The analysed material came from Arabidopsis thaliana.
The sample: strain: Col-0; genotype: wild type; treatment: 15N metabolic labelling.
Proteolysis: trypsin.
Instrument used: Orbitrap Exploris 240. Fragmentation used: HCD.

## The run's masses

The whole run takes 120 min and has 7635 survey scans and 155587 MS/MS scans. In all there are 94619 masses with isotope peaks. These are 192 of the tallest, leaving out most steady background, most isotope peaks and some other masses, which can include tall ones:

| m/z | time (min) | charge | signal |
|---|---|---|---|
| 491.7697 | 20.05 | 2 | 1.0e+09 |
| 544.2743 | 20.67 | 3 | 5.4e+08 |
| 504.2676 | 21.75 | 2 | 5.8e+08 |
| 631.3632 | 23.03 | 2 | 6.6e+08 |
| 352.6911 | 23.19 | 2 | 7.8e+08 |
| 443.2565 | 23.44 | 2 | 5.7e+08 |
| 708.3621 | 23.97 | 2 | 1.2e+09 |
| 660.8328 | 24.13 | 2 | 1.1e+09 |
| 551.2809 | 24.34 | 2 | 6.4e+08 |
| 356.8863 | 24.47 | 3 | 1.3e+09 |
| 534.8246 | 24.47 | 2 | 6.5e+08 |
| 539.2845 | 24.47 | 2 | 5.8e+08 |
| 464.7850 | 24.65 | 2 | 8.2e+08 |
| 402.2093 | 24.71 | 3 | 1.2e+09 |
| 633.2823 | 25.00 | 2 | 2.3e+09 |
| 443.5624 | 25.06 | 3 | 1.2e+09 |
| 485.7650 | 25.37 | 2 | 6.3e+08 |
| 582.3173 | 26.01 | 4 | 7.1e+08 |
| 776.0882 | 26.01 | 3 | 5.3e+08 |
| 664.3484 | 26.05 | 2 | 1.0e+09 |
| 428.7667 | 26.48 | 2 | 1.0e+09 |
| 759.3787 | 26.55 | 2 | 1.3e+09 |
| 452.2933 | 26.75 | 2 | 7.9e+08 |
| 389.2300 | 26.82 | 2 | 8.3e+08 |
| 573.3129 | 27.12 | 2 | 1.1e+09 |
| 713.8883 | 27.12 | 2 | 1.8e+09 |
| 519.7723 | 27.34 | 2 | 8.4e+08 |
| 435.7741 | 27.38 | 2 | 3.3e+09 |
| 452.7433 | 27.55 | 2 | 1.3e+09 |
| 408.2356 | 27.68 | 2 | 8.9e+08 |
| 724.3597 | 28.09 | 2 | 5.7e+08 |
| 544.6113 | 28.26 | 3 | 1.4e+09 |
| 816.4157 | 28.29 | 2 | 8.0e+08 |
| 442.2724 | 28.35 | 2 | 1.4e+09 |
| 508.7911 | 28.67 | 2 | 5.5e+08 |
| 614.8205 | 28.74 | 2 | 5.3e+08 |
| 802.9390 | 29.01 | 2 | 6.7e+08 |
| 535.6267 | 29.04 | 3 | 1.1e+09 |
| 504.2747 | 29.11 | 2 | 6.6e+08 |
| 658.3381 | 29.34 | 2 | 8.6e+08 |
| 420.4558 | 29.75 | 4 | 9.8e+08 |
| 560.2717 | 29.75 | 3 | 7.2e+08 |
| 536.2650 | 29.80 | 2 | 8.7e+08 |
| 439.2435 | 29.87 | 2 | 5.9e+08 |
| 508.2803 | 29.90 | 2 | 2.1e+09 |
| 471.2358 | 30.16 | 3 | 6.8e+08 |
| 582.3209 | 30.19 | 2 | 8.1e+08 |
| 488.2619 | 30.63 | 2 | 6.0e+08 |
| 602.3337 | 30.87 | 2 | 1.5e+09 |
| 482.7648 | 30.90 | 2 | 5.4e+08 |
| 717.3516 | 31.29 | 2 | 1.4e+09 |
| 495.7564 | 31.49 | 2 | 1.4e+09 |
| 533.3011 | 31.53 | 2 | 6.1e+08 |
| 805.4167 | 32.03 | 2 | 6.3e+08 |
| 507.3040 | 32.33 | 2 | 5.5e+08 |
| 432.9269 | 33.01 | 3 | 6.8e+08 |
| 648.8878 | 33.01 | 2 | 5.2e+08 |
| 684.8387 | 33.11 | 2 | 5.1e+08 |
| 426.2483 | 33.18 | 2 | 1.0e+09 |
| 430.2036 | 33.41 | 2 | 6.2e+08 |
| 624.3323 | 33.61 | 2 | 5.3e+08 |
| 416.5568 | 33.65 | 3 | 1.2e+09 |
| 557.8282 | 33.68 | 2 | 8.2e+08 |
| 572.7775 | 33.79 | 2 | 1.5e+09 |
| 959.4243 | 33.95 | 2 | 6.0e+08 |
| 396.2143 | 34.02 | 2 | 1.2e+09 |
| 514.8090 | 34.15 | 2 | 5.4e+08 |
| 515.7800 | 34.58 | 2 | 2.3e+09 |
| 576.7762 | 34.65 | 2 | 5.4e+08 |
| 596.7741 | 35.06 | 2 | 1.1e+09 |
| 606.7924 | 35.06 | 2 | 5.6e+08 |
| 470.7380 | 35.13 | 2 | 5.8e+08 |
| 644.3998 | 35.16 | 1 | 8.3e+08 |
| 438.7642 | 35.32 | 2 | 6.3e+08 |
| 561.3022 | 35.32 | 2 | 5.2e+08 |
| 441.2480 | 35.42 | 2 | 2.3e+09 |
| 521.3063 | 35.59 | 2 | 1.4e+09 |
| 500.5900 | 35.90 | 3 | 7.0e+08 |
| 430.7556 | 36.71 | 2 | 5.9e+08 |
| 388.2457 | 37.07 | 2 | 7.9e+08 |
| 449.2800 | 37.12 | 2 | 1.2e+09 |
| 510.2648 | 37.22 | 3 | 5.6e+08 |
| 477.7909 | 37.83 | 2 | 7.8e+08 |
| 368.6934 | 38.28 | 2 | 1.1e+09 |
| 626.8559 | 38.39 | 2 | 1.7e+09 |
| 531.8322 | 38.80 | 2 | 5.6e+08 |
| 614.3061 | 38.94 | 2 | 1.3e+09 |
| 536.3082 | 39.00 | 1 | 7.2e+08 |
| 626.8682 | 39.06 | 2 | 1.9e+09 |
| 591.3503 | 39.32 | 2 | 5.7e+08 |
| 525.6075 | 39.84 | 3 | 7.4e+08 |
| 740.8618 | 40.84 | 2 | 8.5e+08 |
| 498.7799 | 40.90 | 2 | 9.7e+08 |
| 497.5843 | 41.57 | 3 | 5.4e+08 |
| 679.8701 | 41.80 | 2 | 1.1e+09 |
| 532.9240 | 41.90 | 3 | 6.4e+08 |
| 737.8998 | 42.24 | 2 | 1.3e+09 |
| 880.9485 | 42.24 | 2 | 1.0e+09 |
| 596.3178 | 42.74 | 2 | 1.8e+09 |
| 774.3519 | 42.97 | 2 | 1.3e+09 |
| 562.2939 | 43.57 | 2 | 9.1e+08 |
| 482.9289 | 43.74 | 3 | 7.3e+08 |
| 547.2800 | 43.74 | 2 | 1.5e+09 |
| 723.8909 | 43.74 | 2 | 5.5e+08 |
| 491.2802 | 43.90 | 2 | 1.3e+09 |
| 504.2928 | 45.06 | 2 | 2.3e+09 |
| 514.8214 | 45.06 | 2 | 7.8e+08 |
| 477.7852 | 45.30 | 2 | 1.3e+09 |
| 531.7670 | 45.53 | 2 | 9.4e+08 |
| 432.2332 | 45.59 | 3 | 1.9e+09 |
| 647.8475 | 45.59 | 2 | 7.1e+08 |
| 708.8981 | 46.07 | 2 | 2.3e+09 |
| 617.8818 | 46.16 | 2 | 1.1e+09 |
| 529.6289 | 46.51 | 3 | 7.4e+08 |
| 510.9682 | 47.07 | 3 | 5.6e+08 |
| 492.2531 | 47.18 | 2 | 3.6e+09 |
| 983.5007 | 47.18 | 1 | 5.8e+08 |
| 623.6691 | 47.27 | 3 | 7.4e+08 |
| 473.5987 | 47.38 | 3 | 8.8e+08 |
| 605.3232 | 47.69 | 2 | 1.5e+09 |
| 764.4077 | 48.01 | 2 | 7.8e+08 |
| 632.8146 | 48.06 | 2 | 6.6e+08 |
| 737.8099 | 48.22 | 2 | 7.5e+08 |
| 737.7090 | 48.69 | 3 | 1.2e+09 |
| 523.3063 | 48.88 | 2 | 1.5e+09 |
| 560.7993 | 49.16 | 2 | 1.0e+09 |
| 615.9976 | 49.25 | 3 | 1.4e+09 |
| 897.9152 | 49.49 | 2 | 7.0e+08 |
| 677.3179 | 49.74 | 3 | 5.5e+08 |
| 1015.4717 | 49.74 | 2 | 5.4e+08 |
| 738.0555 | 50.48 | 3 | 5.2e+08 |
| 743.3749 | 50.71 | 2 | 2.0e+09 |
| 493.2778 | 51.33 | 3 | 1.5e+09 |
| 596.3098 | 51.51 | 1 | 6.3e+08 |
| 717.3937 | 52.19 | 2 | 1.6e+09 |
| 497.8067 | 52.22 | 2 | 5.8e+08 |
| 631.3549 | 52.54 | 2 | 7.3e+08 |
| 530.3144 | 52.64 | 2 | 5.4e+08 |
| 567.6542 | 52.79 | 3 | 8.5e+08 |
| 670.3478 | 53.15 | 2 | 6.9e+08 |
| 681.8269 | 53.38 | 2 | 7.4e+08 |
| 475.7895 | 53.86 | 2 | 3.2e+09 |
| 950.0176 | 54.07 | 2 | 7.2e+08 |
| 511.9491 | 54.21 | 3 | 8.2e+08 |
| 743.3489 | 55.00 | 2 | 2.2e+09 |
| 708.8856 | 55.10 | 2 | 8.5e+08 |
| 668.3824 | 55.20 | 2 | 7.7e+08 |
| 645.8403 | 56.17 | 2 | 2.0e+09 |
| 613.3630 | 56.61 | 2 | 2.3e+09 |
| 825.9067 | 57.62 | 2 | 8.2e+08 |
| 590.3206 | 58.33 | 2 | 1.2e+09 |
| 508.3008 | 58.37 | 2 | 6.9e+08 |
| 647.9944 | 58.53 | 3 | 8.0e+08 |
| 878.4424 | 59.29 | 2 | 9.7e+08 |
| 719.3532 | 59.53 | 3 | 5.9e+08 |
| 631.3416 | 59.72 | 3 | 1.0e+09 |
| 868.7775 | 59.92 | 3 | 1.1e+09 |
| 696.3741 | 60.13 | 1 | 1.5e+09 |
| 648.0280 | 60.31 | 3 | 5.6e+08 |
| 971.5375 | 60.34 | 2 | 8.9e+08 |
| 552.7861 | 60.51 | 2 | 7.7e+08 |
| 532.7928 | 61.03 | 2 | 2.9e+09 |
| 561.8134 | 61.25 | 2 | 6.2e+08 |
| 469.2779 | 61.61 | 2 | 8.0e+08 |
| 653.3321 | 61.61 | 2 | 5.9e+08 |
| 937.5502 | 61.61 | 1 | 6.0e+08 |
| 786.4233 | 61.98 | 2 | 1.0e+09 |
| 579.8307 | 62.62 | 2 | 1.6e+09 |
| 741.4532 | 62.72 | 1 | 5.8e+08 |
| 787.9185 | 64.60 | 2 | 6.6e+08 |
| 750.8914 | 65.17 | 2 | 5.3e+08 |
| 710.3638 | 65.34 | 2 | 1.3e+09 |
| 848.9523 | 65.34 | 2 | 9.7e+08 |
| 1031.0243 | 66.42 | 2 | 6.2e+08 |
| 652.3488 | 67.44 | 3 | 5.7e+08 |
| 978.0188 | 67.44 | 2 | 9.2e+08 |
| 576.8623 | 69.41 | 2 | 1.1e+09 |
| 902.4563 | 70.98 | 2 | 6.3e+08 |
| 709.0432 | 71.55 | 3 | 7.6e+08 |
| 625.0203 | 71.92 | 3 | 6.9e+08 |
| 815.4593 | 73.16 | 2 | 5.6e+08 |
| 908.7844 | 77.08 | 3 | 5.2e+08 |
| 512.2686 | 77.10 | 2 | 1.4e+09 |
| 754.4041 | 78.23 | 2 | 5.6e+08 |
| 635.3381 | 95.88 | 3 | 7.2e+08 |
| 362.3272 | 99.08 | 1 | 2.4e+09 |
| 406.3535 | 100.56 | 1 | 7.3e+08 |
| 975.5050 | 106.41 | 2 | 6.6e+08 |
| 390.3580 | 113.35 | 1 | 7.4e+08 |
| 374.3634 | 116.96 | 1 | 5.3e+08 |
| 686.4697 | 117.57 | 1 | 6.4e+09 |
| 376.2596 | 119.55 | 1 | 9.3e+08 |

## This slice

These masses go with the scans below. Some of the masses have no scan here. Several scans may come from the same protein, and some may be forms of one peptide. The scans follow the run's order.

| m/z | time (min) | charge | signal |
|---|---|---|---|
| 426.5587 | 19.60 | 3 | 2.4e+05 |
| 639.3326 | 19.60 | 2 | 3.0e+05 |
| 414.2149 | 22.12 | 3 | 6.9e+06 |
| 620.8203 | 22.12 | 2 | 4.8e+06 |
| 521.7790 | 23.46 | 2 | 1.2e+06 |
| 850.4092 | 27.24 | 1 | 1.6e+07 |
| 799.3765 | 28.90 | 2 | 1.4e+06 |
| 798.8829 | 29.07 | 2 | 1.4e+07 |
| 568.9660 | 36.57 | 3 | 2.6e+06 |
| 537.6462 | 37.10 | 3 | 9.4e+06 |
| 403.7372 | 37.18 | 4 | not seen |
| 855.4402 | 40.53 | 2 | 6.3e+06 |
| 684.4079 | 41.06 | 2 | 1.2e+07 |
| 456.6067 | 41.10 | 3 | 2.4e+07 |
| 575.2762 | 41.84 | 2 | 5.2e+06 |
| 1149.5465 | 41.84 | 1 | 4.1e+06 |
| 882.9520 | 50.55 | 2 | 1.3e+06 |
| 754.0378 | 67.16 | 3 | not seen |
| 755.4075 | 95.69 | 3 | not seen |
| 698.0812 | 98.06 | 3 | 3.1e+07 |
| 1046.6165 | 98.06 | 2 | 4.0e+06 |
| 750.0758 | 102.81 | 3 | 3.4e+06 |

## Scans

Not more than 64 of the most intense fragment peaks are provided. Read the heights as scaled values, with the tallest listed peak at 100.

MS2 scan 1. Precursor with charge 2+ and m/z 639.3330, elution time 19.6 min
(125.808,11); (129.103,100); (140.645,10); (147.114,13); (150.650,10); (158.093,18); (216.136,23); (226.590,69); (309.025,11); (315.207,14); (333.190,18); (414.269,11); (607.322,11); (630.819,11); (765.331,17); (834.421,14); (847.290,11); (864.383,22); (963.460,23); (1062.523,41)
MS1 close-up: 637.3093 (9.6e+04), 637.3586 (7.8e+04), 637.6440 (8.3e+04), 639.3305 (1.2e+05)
Top hit: SKVVVMDADGTR
Certainty: highly likely
Other candidates: n/a
Protein: hypothetical protein (AT9943_LOCUS14067, A0A7G2ESL0)
Peak labels: 158.093 y1-NH3, 216.136 b2, 315.207 b3, 333.190 y3, 414.269 b4, 630.819 precursor-NH3²⁺, 765.331 y7, 864.383 y8, 963.460 y9, 1062.523 y10

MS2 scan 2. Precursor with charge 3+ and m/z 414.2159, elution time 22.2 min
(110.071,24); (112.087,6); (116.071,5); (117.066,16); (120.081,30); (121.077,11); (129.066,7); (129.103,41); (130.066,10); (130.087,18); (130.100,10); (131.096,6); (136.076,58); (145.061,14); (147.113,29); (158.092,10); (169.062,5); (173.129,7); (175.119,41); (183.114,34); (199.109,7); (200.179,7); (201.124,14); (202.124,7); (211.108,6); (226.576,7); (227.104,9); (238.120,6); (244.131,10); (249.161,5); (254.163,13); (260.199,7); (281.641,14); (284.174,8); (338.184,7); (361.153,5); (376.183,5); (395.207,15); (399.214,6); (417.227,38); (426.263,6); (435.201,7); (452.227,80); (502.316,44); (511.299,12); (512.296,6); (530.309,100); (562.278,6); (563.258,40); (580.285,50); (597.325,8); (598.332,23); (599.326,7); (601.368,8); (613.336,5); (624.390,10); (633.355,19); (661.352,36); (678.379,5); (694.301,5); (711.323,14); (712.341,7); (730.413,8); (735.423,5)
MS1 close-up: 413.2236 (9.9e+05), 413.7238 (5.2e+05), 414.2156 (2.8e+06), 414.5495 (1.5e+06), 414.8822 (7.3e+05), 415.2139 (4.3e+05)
Top hit: RPYLMQGGYR
Certainty: almost certain
Other candidates: n/a
Protein: hypothetical protein (AT9943_LOCUS14067, A0A7G2ESL0)
Peak labels: 112.087 imm R-NH3, 136.076 imm Y, 158.092 y1-NH3, 175.119 y1, 254.163 b2, 338.184 y2, 395.207 y3, 399.214 b3-H2O, 417.227 b3, 435.201 y4-NH3, 452.227 y4, 502.316 a4, 512.296 b4-H2O, 530.309 b4, 563.258 y5-NH3, 580.285 y5, 633.355 a5, 661.352 b5, 694.301 y6-NH3, 711.323 y6

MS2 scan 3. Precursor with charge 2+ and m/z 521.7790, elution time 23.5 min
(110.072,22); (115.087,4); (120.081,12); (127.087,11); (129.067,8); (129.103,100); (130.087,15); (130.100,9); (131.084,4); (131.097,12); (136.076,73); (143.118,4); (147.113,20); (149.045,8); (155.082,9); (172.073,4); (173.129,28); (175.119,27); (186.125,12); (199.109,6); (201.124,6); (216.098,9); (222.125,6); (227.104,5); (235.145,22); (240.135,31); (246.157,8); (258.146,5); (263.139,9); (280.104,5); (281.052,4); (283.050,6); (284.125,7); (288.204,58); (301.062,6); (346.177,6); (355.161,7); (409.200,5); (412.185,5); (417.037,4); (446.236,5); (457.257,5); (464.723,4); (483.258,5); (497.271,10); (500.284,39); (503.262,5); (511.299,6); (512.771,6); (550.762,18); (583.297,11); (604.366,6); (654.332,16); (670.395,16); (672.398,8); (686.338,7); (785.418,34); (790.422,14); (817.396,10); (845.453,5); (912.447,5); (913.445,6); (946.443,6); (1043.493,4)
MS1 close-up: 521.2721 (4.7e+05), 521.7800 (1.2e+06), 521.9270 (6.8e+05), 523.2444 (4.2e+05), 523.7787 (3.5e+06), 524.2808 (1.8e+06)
Top hit: EKDGIPDLR
Certainty: almost certain
Other candidates: n/a
Protein: hypothetical protein (AT9943_LOCUS14067, A0A7G2ESL0)
Peak labels: 175.119 y1, 240.135 b2-H2O, 258.146 b2, 263.139 b5-H2O²⁺, 288.204 y2, 355.161 b3-H2O, 412.185 b4-H2O, 457.257 y8²⁺, 483.258 y4-NH3, 500.284 y4, 512.771 precursor-H2O²⁺, 670.395 y6, 785.418 y7

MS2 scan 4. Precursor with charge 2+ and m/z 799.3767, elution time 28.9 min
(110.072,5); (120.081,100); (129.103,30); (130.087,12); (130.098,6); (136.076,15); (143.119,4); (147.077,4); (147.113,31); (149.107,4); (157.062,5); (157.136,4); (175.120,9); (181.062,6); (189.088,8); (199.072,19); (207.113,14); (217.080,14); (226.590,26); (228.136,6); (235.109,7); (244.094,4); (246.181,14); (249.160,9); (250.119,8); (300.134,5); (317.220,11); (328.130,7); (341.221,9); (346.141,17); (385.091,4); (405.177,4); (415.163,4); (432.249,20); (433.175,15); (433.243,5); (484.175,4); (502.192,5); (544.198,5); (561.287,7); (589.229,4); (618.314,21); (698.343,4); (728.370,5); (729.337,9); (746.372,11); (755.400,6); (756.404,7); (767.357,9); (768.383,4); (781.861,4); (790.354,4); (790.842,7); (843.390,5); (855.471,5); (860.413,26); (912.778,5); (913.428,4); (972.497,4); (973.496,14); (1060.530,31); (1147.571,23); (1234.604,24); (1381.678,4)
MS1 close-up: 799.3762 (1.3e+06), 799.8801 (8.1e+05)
Top hit: ESFSSSLNQGEN[Deamidated]AVK
Certainty: almost certain
Other candidates: n/a
Protein: hypothetical protein (AT9943_LOCUS14067, A0A7G2ESL0)
Peak labels: 120.081 imm F, 129.103 y1-H2O, 130.087 y1-NH3, 147.113 y1, 189.088 a2, 199.072 b2-H2O, 207.113 internal-SF-CO, 217.080 b2, 228.136 internal-LN, 235.109 internal-SF, 246.181 y2, 300.134 internal-NQG, 317.220 y3, 346.141 b3-H2O, 432.249 y4, 433.175 b4-H2O, 561.287 y5, 618.314 y6, 728.370 y7-H2O, 729.337 y7-NH3, 746.372 y7, 790.354 precursor-H2O²⁺, 790.842 precursor-NH3²⁺, 843.390 y8-NH3, 860.413 y8, 973.496 y9, 1060.530 y10, 1147.571 y11, 1234.604 y12, 1381.678 y13

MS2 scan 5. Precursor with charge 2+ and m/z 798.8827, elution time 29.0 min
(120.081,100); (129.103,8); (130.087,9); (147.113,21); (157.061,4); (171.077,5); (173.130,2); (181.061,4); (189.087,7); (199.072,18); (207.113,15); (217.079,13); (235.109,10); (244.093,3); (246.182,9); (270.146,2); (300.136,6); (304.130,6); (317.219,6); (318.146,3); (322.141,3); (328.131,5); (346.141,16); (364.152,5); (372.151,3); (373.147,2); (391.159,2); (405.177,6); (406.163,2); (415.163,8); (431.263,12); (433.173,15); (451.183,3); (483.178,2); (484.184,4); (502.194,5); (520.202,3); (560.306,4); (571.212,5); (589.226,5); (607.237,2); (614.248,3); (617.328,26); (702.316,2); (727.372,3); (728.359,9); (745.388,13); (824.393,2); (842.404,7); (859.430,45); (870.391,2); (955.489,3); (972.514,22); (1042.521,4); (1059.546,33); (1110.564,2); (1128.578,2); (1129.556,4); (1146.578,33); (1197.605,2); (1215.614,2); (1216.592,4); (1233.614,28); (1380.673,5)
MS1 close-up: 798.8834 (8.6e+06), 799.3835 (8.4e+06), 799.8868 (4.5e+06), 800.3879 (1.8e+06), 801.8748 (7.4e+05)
Relative to scan 4, this peptide measures about 0.99 Da lighter. The peaks in common include that scan's b2, y1, y2 and y3. Moved by the same mass: scan 4's y4 to 431.263, y5 to 560.306, y6 to 617.328, y7 to 745.388, y8 to 859.430.
Top hit: ESFSSSLNQGENAVK
Certainty: almost certain
Other candidates: n/a
Protein: hypothetical protein (AT9943_LOCUS14067, A0A7G2ESL0)
Peak labels: 120.081 imm F, 129.103 y1-H2O, 130.087 y1-NH3, 147.113 y1, 189.087 a2, 199.072 b2-H2O, 207.113 internal-SF-CO, 217.079 b2, 235.109 internal-SF, 244.093 internal-EN, 246.182 y2, 304.130 internal-SFS-H2O, 317.219 y3, 322.141 internal-SFS, 346.141 b3-H2O, 364.152 b3, 372.151 internal-GENA, 431.263 y4, 433.173 b4-H2O, 451.183 b4, 520.202 b5-H2O, 560.306 y5, 607.237 b6-H2O, 617.328 y6, 727.372 y7-H2O, 728.359 y7-NH3, 745.388 y7, 842.404 y8-NH3, 859.430 y8, 955.489 y9-NH3, 972.514 y9, 1042.521 y10-NH3, 1059.546 y10, 1128.578 y11-H2O, 1129.556 y11-NH3, 1146.578 y11, 1216.592 y12-NH3, 1233.614 y12, 1380.673 y13

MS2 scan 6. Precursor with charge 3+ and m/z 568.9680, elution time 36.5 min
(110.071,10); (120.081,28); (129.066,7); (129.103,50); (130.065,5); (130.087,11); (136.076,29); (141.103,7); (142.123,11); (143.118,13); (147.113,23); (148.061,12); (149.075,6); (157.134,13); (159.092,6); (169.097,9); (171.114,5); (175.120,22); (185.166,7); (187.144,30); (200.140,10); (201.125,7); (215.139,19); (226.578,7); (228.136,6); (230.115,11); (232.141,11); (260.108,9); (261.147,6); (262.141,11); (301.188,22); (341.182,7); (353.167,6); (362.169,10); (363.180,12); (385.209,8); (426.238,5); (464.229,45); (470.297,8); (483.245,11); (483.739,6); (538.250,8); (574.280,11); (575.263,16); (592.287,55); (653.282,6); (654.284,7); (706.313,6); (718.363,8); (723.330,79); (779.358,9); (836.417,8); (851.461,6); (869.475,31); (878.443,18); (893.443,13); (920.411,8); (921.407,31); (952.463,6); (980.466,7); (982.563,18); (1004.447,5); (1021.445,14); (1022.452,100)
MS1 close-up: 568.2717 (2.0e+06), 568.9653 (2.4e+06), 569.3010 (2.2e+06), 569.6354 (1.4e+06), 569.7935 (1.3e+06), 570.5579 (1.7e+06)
Top hit: LKDLPASSGIMQTMGR
Certainty: almost certain
Other candidates: n/a
Protein: Adenylate kinase 5, chloroplastic (At5g35170, Q8VYL1)
Peak labels: 175.120 y1, 232.141 y2, 353.167 y6-H2O²⁺, 362.169 y6²⁺, 363.180 y3, 426.238 b9-H2O²⁺, 464.229 y4, 470.297 b4, 574.280 y5-H2O, 575.263 y5-NH3, 592.287 y5, 706.313 y6-NH3, 723.330 y6, 836.417 y7, 851.461 b9-H2O, 869.475 b9, 893.443 y8, 980.466 y9, 982.563 b10

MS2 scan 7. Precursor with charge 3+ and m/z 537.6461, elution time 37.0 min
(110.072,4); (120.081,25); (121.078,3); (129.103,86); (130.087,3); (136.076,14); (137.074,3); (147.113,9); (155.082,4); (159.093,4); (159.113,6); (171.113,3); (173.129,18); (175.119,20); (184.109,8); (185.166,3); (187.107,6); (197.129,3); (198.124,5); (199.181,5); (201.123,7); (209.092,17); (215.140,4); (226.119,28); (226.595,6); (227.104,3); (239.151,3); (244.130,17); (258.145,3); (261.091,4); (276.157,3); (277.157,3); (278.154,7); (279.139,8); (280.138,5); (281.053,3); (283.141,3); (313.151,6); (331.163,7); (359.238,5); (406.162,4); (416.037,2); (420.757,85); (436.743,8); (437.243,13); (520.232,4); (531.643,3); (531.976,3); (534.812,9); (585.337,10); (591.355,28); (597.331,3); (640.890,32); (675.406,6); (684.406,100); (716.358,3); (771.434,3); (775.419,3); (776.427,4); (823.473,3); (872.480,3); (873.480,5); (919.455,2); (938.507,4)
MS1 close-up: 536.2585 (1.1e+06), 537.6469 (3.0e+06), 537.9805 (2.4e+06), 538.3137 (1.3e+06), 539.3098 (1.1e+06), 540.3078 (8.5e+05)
Top hit: DKSVLIDVRPEALR
Certainty: almost certain
Other candidates: n/a
Protein: hypothetical protein (AT9943_LOCUS14067, A0A7G2ESL0)
Peak labels: 159.113 internal-SV-CO, 175.119 y1, 187.107 internal-SV, 226.119 b2-H2O, 227.104 b2-NH3, 244.130 b2, 313.151 b3-H2O, 331.163 b3, 359.238 y3, 420.757 y7²⁺, 531.643 precursor-H2O³⁺, 531.976 precursor-NH3³⁺, 534.812 y9²⁺, 585.337 y5, 591.355 y10²⁺, 640.890 y11²⁺, 675.406 y12-H2O²⁺, 684.406 y12²⁺, 771.434 b7, 823.473 y7-NH3, 938.507 y8-NH3

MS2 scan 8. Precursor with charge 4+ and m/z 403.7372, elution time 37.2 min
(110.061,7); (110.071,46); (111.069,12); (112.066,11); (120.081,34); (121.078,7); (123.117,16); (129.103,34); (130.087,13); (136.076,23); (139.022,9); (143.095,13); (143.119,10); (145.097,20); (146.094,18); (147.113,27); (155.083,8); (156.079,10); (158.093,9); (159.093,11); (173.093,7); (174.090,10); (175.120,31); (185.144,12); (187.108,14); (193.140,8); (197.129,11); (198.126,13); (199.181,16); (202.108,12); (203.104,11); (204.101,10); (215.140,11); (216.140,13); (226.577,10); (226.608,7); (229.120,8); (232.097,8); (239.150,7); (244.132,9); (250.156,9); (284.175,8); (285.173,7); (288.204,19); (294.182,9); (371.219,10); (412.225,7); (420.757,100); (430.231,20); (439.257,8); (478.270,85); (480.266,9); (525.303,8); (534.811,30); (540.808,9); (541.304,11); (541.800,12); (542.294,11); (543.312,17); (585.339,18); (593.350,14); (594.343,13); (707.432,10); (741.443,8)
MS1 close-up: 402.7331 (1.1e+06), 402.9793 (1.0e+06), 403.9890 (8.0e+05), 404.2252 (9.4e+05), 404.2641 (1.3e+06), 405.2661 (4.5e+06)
Top hit: DKSVLIDVRPEALR as its M+1 isotope
Certainty: almost certain
Other candidates: n/a
Protein: hypothetical protein (AT9943_LOCUS14067, A0A7G2ESL0)
Peak labels: 158.093 y1-NH3, 175.120 y1, 244.132 b2, 288.204 y2, 371.219 y6²⁺, 412.225 b4-H2O, 420.757 y7²⁺, 430.231 b4, 478.270 y8²⁺, 525.303 b5-H2O, 534.811 y9²⁺, 543.312 b5, 585.339 y5, 741.443 y6

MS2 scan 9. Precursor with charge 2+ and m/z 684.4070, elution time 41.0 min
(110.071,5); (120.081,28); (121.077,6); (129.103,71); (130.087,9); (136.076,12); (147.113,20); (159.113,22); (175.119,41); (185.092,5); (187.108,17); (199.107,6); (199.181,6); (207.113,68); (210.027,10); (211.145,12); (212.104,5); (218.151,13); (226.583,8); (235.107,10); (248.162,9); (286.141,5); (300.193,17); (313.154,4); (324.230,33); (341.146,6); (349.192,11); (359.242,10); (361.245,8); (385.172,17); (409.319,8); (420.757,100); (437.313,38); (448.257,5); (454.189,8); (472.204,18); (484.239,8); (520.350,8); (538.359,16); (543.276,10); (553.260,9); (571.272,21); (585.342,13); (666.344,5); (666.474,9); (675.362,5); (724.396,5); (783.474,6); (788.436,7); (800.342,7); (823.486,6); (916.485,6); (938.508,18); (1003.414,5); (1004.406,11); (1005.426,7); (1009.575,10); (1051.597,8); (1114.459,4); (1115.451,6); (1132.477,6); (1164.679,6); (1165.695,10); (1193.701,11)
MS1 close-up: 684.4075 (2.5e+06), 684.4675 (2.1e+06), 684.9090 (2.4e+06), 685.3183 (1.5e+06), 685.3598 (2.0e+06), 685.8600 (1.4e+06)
Compared with scan 7, this peptide measures about 243.12 Da lighter. Shared peaks include that scan's y1, y3, y5 and y7²⁺.
Top hit: SVLIDVRPEALR
Certainty: almost certain
Other candidates: n/a
Protein: hypothetical protein (AT9943_LOCUS14067, A0A7G2ESL0)
Peak labels: 159.113 a2, 175.119 y1, 187.108 b2, 300.193 b3, 359.242 y3, 420.757 y7²⁺, 585.342 y5, 783.474 b7, 823.486 y7-NH3, 938.508 y8-NH3, 1009.575 b9, 1051.597 y9-NH3, 1164.679 y10-NH3, 1165.695 a11, 1193.701 b11

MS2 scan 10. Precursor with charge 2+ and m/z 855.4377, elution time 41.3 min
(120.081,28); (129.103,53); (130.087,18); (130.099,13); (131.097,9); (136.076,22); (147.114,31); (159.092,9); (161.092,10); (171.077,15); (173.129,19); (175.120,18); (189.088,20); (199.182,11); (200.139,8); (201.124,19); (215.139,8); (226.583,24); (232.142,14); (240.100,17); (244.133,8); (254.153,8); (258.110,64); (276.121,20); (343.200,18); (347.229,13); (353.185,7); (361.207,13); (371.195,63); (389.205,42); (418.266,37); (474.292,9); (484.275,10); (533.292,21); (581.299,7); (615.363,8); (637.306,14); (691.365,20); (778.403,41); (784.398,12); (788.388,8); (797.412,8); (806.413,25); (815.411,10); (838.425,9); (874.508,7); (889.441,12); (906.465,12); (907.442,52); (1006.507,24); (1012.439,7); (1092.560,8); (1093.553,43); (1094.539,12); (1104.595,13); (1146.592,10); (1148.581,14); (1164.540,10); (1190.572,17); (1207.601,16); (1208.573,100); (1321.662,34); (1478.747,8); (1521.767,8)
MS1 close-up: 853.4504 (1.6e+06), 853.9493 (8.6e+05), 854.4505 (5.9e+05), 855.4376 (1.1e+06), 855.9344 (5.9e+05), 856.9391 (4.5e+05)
Top hit: TSSLIDSVESGTN[Deamidated]ATVK
Certainty: almost certain
Other candidates: n/a
Protein: hypothetical protein (AT9943_LOCUS14067, A0A7G2ESL0)
Peak labels: 129.103 y1-H2O, 130.087 y1-NH3, 147.114 y1, 161.092 a2, 171.077 b2-H2O, 173.129 internal-SL-CO, 189.088 b2, 201.124 internal-SL, 258.110 b3-H2O, 276.121 b3, 347.229 y3, 371.195 b4-H2O, 389.205 b4, 418.266 y4, 484.275 b5-H2O, 533.292 y5, 691.365 y7, 778.403 y8, 889.441 y9-H2O, 907.442 y9, 1006.507 y10, 1093.553 y11, 1190.572 y12-H2O, 1208.573 y12, 1321.662 y13, 1521.767 y15

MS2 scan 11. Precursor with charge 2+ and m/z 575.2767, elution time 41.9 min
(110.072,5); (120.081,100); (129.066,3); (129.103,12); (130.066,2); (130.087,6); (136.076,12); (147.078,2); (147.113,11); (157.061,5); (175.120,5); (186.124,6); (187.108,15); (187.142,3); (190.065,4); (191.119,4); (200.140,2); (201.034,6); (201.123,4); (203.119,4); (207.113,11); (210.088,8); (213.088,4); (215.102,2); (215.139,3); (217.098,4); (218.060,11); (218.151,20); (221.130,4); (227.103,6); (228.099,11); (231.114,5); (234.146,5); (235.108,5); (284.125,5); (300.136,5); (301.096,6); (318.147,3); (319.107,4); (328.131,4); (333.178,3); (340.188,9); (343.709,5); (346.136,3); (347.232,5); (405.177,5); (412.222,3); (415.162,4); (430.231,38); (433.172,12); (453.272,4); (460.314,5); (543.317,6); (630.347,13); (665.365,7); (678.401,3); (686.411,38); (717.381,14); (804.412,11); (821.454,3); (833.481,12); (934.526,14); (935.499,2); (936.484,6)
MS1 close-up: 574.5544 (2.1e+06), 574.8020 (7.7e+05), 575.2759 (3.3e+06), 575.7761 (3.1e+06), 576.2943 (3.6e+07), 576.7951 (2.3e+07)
Top hit: [Gln->pyro-Glu]-QSFSSSLPDAK
Certainty: almost certain
Other candidates: n/a
Protein: hypothetical protein (AT9943_LOCUS14067, A0A7G2ESL0)
Peak labels: 120.081 imm F, 129.103 y1-H2O, 130.087 y1-NH3, 147.113 y1, 200.140 y2-H2O, 201.123 y2-NH3, 207.113 internal-SF-CO, 213.088 internal-PD, 217.098 internal-SF-H2O, 218.151 y2, 235.108 internal-SF, 284.125 internal-PDA, 318.147 a3, 328.131 b3-H2O, 333.178 y3, 405.177 a4, 412.222 y4-H2O, 415.162 b4-H2O, 430.231 y4, 433.172 b4, 543.317 y5, 630.347 y6, 717.381 y7, 804.412 y8

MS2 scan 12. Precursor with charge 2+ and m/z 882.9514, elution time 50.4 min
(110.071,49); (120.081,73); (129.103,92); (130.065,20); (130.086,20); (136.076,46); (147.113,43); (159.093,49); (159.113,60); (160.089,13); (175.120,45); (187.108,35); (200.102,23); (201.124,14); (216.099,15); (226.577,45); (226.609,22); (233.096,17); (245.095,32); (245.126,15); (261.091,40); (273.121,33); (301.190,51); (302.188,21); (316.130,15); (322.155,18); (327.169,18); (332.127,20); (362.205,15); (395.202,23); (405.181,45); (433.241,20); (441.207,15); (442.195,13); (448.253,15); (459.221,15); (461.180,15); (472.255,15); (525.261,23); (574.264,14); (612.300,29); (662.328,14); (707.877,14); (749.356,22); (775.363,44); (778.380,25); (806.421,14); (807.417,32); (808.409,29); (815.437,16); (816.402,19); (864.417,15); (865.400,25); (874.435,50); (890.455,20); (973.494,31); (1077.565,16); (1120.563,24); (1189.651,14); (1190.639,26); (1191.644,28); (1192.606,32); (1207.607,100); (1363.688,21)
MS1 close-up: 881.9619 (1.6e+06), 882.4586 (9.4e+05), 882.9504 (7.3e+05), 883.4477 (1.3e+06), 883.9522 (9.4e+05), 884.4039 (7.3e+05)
Top hit: SVTNGVSFVVYSYGSAK
Certainty: almost certain
Other candidates: n/a
Protein: hypothetical protein (AT9943_LOCUS14067, A0A7G2ESL0)
Peak labels: 120.081 imm F, 129.103 y1-H2O, 130.086 y1-NH3, 136.076 imm Y, 147.113 y1, 159.113 a2, 187.108 b2, 201.124 y2-NH3, 216.099 internal-GSA, 273.121 internal-TNG, 362.205 y4, 441.207 b5-H2O, 442.195 b5-NH3, 459.221 b5, 525.261 y5, 612.300 y6, 775.363 y7, 874.435 y8, 973.494 y9, 1120.563 y10, 1207.607 y11, 1363.688 y13

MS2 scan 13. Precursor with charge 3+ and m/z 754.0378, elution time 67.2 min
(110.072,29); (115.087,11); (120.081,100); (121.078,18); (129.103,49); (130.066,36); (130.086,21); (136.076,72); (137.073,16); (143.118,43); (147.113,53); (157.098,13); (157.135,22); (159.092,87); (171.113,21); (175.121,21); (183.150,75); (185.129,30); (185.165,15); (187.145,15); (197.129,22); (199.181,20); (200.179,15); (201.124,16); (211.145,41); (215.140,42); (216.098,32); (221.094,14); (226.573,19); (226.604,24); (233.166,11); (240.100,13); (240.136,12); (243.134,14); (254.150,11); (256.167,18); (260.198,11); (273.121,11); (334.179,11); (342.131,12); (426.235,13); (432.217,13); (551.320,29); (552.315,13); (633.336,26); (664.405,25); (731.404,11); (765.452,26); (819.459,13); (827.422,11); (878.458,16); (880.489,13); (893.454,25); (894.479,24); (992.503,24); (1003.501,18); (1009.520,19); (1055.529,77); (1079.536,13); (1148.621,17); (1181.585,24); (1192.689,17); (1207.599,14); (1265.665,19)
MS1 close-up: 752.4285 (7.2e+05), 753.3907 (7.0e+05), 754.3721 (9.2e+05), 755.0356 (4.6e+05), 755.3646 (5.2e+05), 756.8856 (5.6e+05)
Top hit: KILEYMDWGDDETLGTFVK
Certainty: almost certain
Other candidates: n/a
Protein: Adenylate kinase 5, chloroplastic (At5g35170, Q8VYL1)
Peak labels: 120.081 imm F, 129.103 y1-H2O, 130.086 y1-NH3, 136.076 imm Y, 147.113 y1, 159.092 imm W, 197.129 y3²⁺, 551.320 y5, 664.405 y6, 765.452 y7, 893.454 b7, 992.503 y9-NH3, 1009.520 y9, 1079.536 b8, 1181.585 y11

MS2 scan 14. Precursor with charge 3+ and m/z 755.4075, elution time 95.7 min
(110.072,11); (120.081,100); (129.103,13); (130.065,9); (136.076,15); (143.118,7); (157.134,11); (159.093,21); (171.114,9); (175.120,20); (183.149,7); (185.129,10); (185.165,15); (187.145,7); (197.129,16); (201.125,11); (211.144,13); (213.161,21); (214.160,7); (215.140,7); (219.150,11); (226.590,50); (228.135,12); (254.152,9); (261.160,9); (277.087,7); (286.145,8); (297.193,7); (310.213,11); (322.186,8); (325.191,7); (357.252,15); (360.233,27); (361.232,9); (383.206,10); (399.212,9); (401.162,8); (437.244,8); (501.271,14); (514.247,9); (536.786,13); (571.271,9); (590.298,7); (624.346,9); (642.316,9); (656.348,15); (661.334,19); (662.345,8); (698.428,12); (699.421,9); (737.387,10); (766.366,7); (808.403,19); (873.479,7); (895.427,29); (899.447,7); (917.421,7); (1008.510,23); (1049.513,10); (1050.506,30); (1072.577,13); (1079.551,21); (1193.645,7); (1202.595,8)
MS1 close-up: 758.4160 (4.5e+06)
Top hit: IGTLM[Oxidation]ELVQALALSFADDGKR
Certainty: almost certain
Other candidates: n/a
Protein: Adenylate kinase 5, chloroplastic (At5g35170, Q8VYL1)
Peak labels: 120.081 imm F, 143.118 a2, 171.114 b2, 175.120 y1, 254.152 b3-H2O, 360.233 y3, 590.298 y5, 661.334 b6, 737.387 y14-NH3²⁺, 808.403 y7, 873.479 b8, 895.427 y8, 1008.510 y9, 1072.577 b10, 1079.551 y10

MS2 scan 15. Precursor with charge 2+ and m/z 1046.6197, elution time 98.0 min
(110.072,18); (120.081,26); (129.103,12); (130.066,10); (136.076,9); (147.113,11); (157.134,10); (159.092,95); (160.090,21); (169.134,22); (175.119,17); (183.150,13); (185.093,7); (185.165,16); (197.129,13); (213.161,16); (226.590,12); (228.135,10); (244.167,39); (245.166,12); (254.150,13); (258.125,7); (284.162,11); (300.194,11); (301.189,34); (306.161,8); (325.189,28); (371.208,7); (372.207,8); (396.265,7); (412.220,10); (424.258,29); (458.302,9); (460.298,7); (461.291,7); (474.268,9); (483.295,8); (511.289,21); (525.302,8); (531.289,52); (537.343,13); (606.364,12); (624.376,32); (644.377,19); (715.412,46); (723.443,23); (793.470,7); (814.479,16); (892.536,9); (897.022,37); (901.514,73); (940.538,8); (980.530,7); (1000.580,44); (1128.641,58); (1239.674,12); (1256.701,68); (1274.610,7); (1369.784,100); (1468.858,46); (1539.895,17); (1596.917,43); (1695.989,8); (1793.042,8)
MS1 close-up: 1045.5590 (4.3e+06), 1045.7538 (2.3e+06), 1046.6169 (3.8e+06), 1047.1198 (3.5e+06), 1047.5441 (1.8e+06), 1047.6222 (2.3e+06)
Top hit: VLSPVGAVLQQVSVAIGGLER
Certainty: almost certain
Other candidates: n/a
Protein: hypothetical protein (AT9943_LOCUS14067, A0A7G2ESL0)
Peak labels: 169.134 internal-PV-CO, 175.119 y1, 185.093 internal-SP, 185.165 a2, 197.129 internal-PV, 213.161 b2, 228.135 internal-QV, 254.150 internal-PVG, 284.162 internal-SPV, 300.194 b3, 325.189 internal-PVGA, 424.258 internal-PVGAV, 474.268 y4, 531.289 y5, 537.343 internal-PVGAVL, 606.364 b7-H2O, 624.376 b7, 644.377 y6, 715.412 y7, 723.443 b8, 814.479 y8, 897.022 y18²⁺, 901.514 y9, 940.538 y19²⁺, 1000.580 y10, 1128.641 y11, 1239.674 y12-NH3, 1256.701 y12, 1369.784 y13, 1468.858 y14, 1539.895 y15, 1596.917 y16, 1695.989 y17, 1793.042 y18

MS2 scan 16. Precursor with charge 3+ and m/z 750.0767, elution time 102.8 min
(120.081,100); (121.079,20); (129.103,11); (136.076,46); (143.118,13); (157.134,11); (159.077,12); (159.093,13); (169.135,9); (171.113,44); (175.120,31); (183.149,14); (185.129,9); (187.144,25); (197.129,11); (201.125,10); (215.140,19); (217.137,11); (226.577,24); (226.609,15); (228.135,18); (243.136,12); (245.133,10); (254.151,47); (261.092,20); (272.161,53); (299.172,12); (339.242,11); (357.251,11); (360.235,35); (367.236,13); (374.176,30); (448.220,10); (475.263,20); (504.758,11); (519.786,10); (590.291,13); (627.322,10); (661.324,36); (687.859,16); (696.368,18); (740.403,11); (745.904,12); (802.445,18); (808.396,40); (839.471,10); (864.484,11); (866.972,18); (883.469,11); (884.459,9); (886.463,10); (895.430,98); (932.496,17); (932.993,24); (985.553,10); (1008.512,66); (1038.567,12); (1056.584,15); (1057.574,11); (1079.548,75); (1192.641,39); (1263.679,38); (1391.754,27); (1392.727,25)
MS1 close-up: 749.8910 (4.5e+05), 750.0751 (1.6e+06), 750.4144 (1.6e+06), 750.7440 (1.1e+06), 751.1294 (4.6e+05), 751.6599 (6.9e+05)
Against scan 14, the neutral mass is about 15.99 Da lighter. Recurring here: scan 14's b2, y1, y3, y5, y7, y8, y9 and y10. Moved by the same mass: scan 14's b10 to 1056.584.
Top hit: IGTLMELVQALALSFADDGKR
Certainty: almost certain
Other candidates: n/a
Protein: Adenylate kinase 5, chloroplastic (At5g35170, Q8VYL1)
Peak labels: 120.081 imm F, 143.118 a2, 157.134 internal-AL-CO, 159.077 internal-GT, 171.113 b2, 175.120 y1, 185.129 internal-AL, 187.144 internal-TL-CO, 197.129 internal-TL-H2O, 201.125 internal-LS, 215.140 internal-TL, 217.137 internal-LM-CO, 228.135 internal-VQ, 243.136 internal-EL, 245.133 internal-LM, 254.151 b3-H2O, 261.092 internal-ME, 272.161 b3, 299.172 internal-VQA, 360.235 y3, 367.236 b4-H2O, 374.176 internal-LME, 448.220 y8²⁺, 475.263 y4, 504.758 y9²⁺, 590.291 y5, 627.322 b6-H2O, 661.324 y6, 687.859 y13-NH3²⁺, 696.368 y13²⁺, 740.403 b7-H2O, 745.904 y14²⁺, 802.445 y15²⁺, 808.396 y7, 839.471 b8-H2O, 866.972 y16²⁺, 895.430 y8, 932.496 y17²⁺, 932.993 y17²⁺ iso1, 985.553 b9, 1008.512 y9, 1038.567 b10-H2O, 1056.584 b10, 1079.548 y10, 1192.641 y11, 1263.679 y12, 1391.754 y13

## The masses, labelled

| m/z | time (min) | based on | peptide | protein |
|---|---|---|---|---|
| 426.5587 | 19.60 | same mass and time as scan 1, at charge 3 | SKVVVMDADGTR | hypothetical protein (A0A7G2ESL0) |
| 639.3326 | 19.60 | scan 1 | SKVVVMDADGTR | hypothetical protein (A0A7G2ESL0) |
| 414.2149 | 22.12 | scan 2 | RPYLMQGGYR | hypothetical protein (A0A7G2ESL0) |
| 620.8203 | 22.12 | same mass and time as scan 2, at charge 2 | RPYLMQGGYR | hypothetical protein (A0A7G2ESL0) |
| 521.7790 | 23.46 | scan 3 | EKDGIPDLR | hypothetical protein (A0A7G2ESL0) |
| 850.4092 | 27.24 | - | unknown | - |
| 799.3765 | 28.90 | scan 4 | ESFSSSLNQGEN[Deamidated]AVK | hypothetical protein (A0A7G2ESL0) |
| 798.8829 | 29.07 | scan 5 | ESFSSSLNQGENAVK | hypothetical protein (A0A7G2ESL0) |
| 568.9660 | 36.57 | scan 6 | LKDLPASSGIMQTMGR | At5g35170 |
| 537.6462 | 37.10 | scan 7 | DKSVLIDVRPEALR | hypothetical protein (A0A7G2ESL0) |
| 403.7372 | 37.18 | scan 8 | DKSVLIDVRPEALR as its M+1 isotope | hypothetical protein (A0A7G2ESL0) |
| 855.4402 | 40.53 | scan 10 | TSSLIDSVESGTN[Deamidated]ATVK | hypothetical protein (A0A7G2ESL0) |
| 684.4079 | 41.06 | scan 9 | SVLIDVRPEALR | hypothetical protein (A0A7G2ESL0) |
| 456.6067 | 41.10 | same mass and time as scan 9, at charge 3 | SVLIDVRPEALR | hypothetical protein (A0A7G2ESL0) |
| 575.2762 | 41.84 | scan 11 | [Gln->pyro-Glu]-QSFSSSLPDAK | hypothetical protein (A0A7G2ESL0) |
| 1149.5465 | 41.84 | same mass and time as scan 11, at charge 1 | [Gln->pyro-Glu]-QSFSSSLPDAK | hypothetical protein (A0A7G2ESL0) |
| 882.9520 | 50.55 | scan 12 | SVTNGVSFVVYSYGSAK | hypothetical protein (A0A7G2ESL0) |
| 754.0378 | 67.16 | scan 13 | KILEYMDWGDDETLGTFVK | At5g35170 |
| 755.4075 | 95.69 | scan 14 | IGTLM[Oxidation]ELVQALALSFADDGKR | At5g35170 |
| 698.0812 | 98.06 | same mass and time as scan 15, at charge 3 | VLSPVGAVLQQVSVAIGGLER | hypothetical protein (A0A7G2ESL0) |
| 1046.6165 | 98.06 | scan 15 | VLSPVGAVLQQVSVAIGGLER | hypothetical protein (A0A7G2ESL0) |
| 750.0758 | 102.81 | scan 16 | IGTLMELVQALALSFADDGKR | At5g35170 |

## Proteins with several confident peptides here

- Scans 1, 2, 3, 4, 5, 7, 8, 9, 10, 11, 12 and 15: 10 peptides of hypothetical protein (AT9943_LOCUS14067, A0A7G2ESL0). These scans cover residues 117-133, 158-168, 180-194, 269-285, 306-326, 378-400, 448-459 and 474-483 of its 717 residues.
- Scans 6, 13, 14 and 16: 3 peptides of Adenylate kinase 5, chloroplastic (At5g35170, Q8VYL1). These scans cover residues 360-380, 406-424 and 476-491 of its 588 residues.